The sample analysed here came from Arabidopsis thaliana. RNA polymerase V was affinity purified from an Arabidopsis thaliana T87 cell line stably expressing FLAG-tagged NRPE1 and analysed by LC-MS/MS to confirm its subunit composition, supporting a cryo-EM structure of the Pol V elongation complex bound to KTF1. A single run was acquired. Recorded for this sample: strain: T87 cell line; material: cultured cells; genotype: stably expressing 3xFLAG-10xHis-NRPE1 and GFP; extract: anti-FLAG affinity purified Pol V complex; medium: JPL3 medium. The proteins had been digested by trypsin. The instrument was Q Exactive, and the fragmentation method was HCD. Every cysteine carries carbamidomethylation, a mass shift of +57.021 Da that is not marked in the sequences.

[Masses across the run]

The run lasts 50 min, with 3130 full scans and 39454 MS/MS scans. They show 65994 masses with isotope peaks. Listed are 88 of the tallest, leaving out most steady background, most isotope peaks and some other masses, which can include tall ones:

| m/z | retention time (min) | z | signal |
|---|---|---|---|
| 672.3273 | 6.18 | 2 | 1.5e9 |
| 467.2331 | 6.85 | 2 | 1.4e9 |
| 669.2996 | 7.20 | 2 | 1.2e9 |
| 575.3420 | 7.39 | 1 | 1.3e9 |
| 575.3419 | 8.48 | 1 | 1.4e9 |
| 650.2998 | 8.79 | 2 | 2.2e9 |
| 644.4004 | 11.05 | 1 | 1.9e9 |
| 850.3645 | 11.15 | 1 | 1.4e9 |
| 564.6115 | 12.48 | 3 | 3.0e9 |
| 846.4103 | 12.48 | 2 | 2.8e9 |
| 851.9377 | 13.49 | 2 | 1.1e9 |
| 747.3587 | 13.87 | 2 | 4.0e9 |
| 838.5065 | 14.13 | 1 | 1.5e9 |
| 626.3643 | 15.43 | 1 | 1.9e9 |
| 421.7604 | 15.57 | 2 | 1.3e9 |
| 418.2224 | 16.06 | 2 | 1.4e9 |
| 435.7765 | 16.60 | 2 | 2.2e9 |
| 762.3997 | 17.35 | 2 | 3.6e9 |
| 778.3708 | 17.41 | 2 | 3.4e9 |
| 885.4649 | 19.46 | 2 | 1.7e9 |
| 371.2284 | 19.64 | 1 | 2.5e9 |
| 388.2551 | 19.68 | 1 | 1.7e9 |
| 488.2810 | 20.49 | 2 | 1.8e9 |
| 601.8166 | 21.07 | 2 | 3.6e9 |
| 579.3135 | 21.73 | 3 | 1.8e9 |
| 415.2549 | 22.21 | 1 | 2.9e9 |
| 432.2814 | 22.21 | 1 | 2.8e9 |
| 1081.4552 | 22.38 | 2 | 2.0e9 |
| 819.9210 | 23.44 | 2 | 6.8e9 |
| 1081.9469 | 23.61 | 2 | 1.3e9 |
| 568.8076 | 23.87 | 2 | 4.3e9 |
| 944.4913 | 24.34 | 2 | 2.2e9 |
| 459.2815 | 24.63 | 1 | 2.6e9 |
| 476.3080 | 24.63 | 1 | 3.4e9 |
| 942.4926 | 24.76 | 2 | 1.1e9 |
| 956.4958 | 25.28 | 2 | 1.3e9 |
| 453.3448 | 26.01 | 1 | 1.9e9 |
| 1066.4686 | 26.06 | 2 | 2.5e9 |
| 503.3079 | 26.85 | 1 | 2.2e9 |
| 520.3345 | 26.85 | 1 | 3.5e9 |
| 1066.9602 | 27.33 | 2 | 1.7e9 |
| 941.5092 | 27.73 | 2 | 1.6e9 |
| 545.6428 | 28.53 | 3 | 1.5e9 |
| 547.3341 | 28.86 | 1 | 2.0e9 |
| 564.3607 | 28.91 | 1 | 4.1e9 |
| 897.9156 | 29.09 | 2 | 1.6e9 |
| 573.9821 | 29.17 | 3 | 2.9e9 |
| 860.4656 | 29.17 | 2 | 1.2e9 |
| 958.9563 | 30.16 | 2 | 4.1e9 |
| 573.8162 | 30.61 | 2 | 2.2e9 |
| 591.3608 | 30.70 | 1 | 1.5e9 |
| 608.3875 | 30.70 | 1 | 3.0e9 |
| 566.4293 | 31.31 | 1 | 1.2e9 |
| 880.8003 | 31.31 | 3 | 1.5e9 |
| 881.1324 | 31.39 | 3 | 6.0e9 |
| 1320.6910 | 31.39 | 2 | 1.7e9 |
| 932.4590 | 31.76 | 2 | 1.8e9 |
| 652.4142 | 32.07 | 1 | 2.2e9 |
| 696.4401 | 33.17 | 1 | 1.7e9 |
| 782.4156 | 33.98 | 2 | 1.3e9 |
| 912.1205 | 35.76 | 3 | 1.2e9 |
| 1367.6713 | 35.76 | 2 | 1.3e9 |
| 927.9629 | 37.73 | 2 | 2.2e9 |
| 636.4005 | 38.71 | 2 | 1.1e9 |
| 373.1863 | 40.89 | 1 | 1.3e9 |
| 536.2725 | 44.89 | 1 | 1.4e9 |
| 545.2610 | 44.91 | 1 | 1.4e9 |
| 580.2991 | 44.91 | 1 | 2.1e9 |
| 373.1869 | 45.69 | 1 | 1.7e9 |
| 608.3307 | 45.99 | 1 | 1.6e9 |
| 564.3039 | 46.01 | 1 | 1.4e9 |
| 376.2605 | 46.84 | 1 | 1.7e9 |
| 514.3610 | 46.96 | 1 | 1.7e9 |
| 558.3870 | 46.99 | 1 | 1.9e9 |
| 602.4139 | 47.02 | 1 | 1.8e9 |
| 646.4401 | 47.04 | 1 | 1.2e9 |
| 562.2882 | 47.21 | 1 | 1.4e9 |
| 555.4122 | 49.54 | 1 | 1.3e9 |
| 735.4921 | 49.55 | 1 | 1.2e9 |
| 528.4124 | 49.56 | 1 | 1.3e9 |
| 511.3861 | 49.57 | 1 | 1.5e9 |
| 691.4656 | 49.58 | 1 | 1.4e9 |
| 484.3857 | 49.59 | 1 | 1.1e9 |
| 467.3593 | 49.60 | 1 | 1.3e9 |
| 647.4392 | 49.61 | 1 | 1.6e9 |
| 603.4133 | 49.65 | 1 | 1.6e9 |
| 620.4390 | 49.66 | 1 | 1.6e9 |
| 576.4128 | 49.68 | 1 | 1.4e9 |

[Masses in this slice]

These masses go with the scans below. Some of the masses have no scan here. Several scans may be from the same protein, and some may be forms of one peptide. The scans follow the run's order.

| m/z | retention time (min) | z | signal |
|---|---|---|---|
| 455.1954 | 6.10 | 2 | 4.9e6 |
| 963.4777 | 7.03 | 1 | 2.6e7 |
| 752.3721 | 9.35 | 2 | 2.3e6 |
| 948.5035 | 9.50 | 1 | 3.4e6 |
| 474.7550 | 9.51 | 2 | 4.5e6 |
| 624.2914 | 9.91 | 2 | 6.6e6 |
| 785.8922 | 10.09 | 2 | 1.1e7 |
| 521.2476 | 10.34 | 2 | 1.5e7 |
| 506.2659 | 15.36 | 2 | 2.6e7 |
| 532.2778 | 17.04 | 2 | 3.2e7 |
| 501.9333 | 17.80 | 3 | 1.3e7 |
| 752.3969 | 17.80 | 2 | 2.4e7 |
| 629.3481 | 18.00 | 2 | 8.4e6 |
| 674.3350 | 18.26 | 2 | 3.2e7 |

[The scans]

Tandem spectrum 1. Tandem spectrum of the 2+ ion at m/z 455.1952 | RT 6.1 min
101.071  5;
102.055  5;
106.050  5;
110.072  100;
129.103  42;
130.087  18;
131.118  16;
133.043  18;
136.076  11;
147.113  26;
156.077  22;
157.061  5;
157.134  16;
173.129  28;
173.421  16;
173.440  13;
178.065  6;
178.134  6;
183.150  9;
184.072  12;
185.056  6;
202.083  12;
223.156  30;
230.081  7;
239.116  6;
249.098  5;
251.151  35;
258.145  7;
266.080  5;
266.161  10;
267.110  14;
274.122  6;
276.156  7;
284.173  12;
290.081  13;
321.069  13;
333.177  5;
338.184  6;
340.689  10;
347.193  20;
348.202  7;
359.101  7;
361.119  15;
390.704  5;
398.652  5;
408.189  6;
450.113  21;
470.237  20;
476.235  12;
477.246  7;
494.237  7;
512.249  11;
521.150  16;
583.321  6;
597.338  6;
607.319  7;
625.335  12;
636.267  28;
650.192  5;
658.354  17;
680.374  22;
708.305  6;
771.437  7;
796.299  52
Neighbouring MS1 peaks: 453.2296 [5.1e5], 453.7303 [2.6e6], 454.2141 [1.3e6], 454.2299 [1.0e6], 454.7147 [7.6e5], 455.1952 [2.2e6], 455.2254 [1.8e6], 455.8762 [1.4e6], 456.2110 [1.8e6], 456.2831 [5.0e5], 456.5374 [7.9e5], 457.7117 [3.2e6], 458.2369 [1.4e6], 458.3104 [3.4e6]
Likeliest peptide: ICCEAEK
Estimated probability: 99%
From: Pyruvate kinase (At2g36580, Q9SJQ0)
Fragment annotation:
- 147.113: y1
- 276.156: y2
- 347.193: y3
- 476.235: y4
- 636.267: y5
- 796.299: y6
- 398.652: y6++
- 274.122: b2
- 129.103: y1-H2O
- 130.087: y1-NH3
- 258.145: y2-H2O
- 102.055: imm. E
- 133.043: imm. C(cam)

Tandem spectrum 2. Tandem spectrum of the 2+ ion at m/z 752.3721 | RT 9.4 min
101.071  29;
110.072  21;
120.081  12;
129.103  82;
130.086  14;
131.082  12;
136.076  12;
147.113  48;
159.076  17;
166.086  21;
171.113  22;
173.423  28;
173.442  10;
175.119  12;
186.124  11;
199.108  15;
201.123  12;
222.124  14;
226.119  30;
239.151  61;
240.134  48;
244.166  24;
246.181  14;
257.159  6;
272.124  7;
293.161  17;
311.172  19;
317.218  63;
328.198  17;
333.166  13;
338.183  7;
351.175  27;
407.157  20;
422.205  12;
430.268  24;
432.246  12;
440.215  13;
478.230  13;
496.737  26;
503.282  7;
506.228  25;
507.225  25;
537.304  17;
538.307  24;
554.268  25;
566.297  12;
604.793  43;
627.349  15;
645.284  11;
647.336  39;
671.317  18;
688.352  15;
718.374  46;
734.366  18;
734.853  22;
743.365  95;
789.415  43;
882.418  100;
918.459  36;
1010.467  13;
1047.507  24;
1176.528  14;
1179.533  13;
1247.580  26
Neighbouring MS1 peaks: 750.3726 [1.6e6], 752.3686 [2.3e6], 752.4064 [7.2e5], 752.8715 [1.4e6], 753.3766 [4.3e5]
Likeliest peptide: QKAEEEAAGSADGLK
Estimated probability: 99%
From: Calnexin homolog 1 (CNX1, P29402)
Fragment annotation:
- 147.113: y1
- 317.218: y3
- 432.246: y4
- 503.282: y5
- 647.336: y7
- 718.374: y8
- 789.415: y9
- 918.459: y10
- 1047.507: y11
- 1176.528: y12
- 1247.580: y13
- 257.159: b2
- 328.198: b3
- 129.103: y1-H2O
- 130.086: y1-NH3
- 351.175: y8-NH3++
- 239.151: b2-H2O
- 240.134: b2-NH3
- 311.172: b3-NH3
- 440.215: b4-NH3
- 101.071: a1
- 743.365: precursor-H2O++
- 131.082: internal SA-CO
- 159.076: internal SA
- 171.113: internal GL
- 272.124: internal EAA

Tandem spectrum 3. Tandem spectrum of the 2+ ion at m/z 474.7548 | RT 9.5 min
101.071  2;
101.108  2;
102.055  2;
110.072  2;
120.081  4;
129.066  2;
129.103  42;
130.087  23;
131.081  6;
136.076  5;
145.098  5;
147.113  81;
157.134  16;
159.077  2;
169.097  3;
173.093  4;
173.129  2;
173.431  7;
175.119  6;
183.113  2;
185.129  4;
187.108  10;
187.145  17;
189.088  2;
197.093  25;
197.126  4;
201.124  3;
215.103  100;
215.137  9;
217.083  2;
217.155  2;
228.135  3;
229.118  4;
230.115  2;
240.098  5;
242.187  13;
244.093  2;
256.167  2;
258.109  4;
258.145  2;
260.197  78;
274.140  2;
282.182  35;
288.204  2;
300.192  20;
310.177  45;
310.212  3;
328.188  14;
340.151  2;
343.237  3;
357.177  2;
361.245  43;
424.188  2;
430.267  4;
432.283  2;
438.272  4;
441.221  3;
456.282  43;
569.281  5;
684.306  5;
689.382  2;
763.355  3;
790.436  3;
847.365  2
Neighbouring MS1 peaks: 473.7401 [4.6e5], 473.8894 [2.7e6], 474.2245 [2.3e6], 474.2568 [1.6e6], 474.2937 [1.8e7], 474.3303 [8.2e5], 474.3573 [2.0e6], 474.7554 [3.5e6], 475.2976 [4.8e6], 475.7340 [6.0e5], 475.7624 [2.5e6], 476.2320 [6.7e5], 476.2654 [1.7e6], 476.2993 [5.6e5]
Likeliest peptide: SATNESVLK
Estimated probability: 95%
From: Pyruvate kinase (At2g36580, Q9SJQ0)
Fragment annotation:
- 147.113: y1
- 260.197: y2
- 689.382: y6
- 790.436: y7
- 159.077: b2
- 129.103: y1-H2O
- 130.087: y1-NH3
- 242.187: y2-H2O
- 215.137: y4-NH3++
- 131.081: a2
- 282.182: internal SVL-H2O
- 300.192: internal SVL
- 101.108: imm. K
- 102.055: imm. E

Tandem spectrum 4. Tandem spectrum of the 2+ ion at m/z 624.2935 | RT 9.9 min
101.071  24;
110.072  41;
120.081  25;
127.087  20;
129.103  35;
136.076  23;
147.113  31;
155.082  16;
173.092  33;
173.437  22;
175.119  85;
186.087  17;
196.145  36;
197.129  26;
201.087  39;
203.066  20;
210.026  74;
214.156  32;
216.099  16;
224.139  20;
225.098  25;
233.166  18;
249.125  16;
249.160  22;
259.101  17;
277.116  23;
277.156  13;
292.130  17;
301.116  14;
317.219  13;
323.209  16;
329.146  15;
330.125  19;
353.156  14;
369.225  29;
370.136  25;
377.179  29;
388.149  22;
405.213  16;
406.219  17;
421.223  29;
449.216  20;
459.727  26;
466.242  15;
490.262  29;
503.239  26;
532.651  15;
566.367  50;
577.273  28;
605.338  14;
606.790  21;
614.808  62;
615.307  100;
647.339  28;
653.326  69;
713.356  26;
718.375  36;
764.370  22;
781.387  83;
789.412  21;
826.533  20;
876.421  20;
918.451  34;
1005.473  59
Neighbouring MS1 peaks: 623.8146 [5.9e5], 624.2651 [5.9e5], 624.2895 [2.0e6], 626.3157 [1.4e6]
Compared with scan 2, this peptide measures about 256.16 Da lighter. Shared peaks include that scan's y1, y3, y7, y8, y9 and y10.
Likeliest peptide: AEEEAAGSADGLK
Estimated probability: 99%
From: Calnexin homolog 1 (CNX1, P29402)
Fragment annotation:
- 147.113: y1
- 317.219: y3
- 647.339: y7
- 718.375: y8
- 789.412: y9
- 918.451: y10
- 459.727: y10++
- 201.087: b2
- 330.125: b3
- 129.103: y1-H2O
- 173.092: a2

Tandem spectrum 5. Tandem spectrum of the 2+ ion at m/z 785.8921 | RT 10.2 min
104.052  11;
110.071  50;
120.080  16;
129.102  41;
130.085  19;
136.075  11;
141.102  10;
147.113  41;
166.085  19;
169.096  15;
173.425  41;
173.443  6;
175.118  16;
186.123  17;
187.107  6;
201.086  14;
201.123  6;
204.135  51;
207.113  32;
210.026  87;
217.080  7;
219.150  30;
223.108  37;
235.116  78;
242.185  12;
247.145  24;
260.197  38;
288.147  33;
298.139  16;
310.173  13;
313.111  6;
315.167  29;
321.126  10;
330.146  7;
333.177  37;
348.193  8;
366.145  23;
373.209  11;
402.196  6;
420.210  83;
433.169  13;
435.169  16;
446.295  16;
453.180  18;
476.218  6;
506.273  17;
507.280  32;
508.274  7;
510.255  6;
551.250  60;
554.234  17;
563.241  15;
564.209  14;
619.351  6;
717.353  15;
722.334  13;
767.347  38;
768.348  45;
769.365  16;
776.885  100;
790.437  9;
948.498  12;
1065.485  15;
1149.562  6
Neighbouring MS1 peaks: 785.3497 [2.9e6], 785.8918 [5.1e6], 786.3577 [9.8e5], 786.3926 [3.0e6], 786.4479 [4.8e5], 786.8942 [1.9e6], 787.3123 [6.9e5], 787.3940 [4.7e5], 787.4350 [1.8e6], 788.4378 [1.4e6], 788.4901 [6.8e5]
Compared with scan 3, this peptide measures about 622.27 Da heavier. Recurring here: that scan's y1, y2 and y7.
Likeliest peptide: HPAESTSATNESVLK
Estimated probability: 99%
From: Pyruvate kinase (At2g36580, Q9SJQ0)
Fragment annotation:
- 147.113: y1
- 260.197: y2
- 446.295: y4
- 790.437: y7
- 948.498: y9
- 717.353: y14++
- 235.116: b2
- 563.241: b11++
- 129.102: y1-H2O
- 130.085: y1-NH3
- 242.185: y2-H2O
- 288.147: b3-H2O
- 554.234: b11-H2O++
- 776.885: precursor-H2O++
- 298.139: internal PAE
- 110.071: imm. H

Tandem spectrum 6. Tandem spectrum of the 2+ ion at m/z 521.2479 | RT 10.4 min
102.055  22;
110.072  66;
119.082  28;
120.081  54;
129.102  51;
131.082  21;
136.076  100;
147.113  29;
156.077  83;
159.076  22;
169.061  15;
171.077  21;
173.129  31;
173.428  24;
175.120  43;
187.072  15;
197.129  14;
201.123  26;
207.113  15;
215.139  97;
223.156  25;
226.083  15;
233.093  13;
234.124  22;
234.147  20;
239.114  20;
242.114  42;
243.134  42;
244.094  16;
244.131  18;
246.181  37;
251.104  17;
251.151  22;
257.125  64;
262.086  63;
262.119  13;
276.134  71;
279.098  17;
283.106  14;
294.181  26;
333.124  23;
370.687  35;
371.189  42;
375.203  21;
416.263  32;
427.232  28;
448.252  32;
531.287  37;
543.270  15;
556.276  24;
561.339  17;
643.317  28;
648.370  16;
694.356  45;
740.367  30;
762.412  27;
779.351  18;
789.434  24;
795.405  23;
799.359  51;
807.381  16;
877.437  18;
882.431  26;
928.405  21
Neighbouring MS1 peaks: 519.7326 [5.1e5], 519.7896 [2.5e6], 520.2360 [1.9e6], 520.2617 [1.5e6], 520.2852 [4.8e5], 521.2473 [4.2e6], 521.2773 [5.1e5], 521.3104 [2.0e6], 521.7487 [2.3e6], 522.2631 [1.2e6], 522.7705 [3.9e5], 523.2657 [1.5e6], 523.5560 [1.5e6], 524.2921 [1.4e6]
Likeliest peptide: IENEEGLTH
Estimated probability: 99%
From: Pyruvate kinase (At2g36580, Q9SJQ0)
Fragment annotation:
- 156.077: y1
- 257.125: y2
- 427.232: y4
- 556.276: y5
- 799.359: y7
- 928.405: y8
- 243.134: b2
- 239.114: y2-H2O
- 215.139: a2
- 102.055: imm. E
- 110.072: imm. H

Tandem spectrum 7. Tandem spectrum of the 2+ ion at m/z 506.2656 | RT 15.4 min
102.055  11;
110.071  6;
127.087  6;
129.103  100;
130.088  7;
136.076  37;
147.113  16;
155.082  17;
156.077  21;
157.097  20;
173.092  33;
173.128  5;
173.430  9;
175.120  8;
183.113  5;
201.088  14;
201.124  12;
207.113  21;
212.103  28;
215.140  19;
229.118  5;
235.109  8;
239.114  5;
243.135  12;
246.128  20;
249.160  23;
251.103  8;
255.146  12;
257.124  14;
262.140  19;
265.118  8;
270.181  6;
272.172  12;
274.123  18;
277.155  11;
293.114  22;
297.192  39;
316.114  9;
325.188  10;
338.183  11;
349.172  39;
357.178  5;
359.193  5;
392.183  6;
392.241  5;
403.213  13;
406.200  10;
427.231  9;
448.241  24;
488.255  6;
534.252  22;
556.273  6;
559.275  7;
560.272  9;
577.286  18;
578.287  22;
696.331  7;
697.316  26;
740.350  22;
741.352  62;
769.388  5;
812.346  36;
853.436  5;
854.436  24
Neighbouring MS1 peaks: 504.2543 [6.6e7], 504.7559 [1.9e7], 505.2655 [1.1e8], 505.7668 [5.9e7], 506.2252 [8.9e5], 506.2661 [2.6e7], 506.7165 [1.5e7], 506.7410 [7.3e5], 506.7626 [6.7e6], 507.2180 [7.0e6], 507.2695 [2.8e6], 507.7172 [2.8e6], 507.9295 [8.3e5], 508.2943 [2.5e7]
Likeliest peptide: IENVEGLTH
Estimated probability: 80%
From: a variant or close relative of Pyruvate kinase (At2g36580, Q9SJQ0), if the peptide is right
Fragment annotation:
- 156.077: y1
- 257.124: y2
- 427.231: y4
- 556.273: y5
- 769.388: y7
- 243.135: b2
- 357.178: b3
- 239.114: y2-H2O
- 215.140: a2
- 102.055: imm. E
- 110.071: imm. H

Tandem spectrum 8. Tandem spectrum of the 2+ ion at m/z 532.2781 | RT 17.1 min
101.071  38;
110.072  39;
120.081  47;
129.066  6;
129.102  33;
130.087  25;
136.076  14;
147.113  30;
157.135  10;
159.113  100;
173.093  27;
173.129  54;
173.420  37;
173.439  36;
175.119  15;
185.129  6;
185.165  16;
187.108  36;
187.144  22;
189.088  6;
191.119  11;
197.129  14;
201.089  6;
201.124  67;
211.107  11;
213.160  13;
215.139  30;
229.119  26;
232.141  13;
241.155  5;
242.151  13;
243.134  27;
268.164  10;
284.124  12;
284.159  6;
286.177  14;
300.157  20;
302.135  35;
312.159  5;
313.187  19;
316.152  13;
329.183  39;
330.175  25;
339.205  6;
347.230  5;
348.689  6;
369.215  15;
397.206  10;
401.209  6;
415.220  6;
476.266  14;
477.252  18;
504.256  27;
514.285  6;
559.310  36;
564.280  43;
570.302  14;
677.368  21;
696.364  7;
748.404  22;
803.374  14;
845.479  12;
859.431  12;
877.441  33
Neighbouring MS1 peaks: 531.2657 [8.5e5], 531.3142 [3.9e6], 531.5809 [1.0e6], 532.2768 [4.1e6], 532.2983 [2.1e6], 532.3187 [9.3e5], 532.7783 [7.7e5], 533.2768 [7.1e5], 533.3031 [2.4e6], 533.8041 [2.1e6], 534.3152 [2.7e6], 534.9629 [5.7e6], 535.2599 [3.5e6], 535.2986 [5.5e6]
Likeliest peptide: SVEALSGCLK
Estimated probability: 99%
From: a variant or close relative of Pyruvate kinase (At2g36580, Q9SJQ0)
Fragment annotation:
- 147.113: y1
- 477.252: y4
- 564.280: y5
- 677.368: y6
- 748.404: y7
- 877.441: y8
- 187.108: b2
- 316.152: b3
- 129.102: y1-H2O
- 130.087: y1-NH3
- 859.431: y8-H2O
- 159.113: a2
- 300.157: internal VEA
- 329.183: internal ALSG

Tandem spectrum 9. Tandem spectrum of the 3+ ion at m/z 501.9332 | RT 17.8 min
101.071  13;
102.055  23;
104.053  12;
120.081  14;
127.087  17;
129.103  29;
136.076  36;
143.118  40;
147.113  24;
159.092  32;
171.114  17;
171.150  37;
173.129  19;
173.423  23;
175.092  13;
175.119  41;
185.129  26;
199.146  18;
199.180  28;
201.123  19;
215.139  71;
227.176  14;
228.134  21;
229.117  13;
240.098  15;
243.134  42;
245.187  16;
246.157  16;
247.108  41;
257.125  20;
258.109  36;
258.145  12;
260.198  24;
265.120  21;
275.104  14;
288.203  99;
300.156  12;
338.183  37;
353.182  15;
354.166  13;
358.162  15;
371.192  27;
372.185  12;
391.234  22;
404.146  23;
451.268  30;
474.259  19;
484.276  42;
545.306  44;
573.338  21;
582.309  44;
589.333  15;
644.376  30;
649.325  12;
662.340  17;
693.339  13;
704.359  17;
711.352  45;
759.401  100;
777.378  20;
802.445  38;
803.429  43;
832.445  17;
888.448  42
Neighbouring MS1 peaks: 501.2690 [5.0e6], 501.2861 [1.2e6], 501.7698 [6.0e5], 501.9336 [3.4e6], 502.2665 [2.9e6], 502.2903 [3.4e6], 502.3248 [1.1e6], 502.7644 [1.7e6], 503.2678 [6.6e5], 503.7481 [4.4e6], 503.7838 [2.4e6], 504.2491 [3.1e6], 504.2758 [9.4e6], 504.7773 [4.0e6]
Likeliest peptide: DKEVISTWGVQNK
Estimated probability: 90%
From: Pyruvate kinase (At2g36580, Q9SJQ0)
Fragment annotation:
- 147.113: y1
- 545.306: y5
- 832.445: y7
- 129.103: y1-H2O
- 372.185: y3-NH3
- 101.071: imm. Q
- 102.055: imm. E
- 159.092: imm. W

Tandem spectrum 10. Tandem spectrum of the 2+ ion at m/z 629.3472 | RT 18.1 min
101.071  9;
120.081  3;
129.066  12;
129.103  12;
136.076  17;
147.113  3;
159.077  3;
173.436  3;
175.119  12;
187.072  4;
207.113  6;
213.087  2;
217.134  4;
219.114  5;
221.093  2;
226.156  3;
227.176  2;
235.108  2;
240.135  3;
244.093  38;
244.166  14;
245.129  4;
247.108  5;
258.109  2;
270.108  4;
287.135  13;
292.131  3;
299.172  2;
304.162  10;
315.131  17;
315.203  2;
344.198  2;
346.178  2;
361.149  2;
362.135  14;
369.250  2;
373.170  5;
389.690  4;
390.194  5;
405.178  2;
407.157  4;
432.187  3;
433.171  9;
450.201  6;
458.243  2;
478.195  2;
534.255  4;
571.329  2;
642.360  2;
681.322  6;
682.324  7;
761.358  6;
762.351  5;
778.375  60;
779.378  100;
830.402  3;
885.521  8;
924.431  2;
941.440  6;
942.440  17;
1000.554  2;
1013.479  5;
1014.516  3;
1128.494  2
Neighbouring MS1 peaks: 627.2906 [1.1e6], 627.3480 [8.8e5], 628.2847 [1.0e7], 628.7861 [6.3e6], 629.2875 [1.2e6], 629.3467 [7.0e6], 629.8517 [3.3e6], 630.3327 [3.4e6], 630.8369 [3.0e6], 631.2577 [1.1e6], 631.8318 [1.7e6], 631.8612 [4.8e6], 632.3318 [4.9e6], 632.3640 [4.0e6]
Likeliest peptide: KEDPFVNIAPK
Estimated probability: 90%
From: Coiled-coil domain-containing protein 12 (At3g05070, A0A384KZN9)
Fragment annotation:
- 147.113: y1
- 244.166: y2
- 315.203: y3
- 885.521: y8
- 1000.554: y9
- 373.170: b3
- 830.402: b7
- 1014.516: b9
- 129.103: y1-H2O
- 226.156: y2-H2O
- 240.135: b2-H2O
- 120.081: imm. F

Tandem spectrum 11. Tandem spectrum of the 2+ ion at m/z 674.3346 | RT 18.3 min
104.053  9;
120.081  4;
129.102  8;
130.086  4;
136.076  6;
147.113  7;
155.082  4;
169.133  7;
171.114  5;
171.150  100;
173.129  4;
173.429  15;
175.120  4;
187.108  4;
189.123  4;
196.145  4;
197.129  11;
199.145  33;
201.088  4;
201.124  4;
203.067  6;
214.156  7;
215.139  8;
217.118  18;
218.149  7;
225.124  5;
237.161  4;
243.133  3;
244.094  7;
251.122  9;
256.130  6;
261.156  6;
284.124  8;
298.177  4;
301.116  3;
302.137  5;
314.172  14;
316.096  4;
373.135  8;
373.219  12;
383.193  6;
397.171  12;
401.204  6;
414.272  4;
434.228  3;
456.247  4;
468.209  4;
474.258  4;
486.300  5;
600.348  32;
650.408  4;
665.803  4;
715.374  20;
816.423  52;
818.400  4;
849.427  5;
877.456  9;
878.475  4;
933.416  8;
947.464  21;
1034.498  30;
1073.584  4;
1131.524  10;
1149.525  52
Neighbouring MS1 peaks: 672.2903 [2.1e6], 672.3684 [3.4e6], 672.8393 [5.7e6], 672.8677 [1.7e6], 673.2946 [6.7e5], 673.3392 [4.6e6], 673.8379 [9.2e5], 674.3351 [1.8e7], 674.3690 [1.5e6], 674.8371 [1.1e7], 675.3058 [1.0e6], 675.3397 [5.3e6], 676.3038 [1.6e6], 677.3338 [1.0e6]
Likeliest peptide: VVDSMTDNLRPT
Estimated probability: 99%
From: Pyruvate kinase (At2g36580, Q9SJQ0)
Fragment annotation:
- 217.118: y2
- 373.219: y3
- 486.300: y4
- 600.348: y5
- 715.374: y6
- 816.423: y7
- 947.464: y8
- 1034.498: y9
- 1149.525: y10
- 199.145: b2
- 314.172: b3
- 401.204: b4
- 383.193: b4-H2O
- 171.150: a2
- 203.067: internal DS
- 284.124: internal VDS-H2O
- 302.137: internal VDS
- 104.053: imm. M

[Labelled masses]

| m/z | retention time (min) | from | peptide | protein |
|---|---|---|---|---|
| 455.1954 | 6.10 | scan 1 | ICCEAEK | Pyruvate kinase (Q9SJQ0) |
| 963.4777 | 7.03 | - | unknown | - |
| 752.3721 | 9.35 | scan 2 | QKAEEEAAGSADGLK | CNX1 |
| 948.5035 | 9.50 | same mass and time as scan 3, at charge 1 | SATNESVLK | Pyruvate kinase (Q9SJQ0) |
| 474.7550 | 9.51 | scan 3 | SATNESVLK | Pyruvate kinase (Q9SJQ0) |
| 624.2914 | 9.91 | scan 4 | AEEEAAGSADGLK | CNX1 |
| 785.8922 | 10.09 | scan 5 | HPAESTSATNESVLK | Pyruvate kinase (Q9SJQ0) |
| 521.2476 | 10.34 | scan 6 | IENEEGLTH | Pyruvate kinase (Q9SJQ0) |
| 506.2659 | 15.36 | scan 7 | IENVEGLTH (uncertain) | a variant or close relative of Pyruvate kinase (Q9SJQ0), if the peptide is right |
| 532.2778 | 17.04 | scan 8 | SVEALSGCLK | a variant or close relative of Pyruvate kinase (Q9SJQ0) |
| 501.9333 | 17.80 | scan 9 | DKEVISTWGVQNK | Pyruvate kinase (Q9SJQ0) |
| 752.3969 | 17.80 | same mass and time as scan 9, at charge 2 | DKEVISTWGVQNK | Pyruvate kinase (Q9SJQ0) |
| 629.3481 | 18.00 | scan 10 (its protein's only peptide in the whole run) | KEDPFVNIAPK | Coiled-coil domain-containing protein 12 (A0A384KZN9) (rests on one peptide) |
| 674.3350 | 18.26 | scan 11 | VVDSMTDNLRPT | Pyruvate kinase (Q9SJQ0) |

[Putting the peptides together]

- Scans 1, 3, 5, 6, 8, 9 and 11: 7 peptides of Pyruvate kinase (At2g36580, Q9SJQ0) or of its close relatives. Scan 7 may belong here too.
- Scans 2 and 4: 2 peptides of Calnexin homolog 1 (CNX1, P29402). These scans cover residues 412-426 of its 530 residues.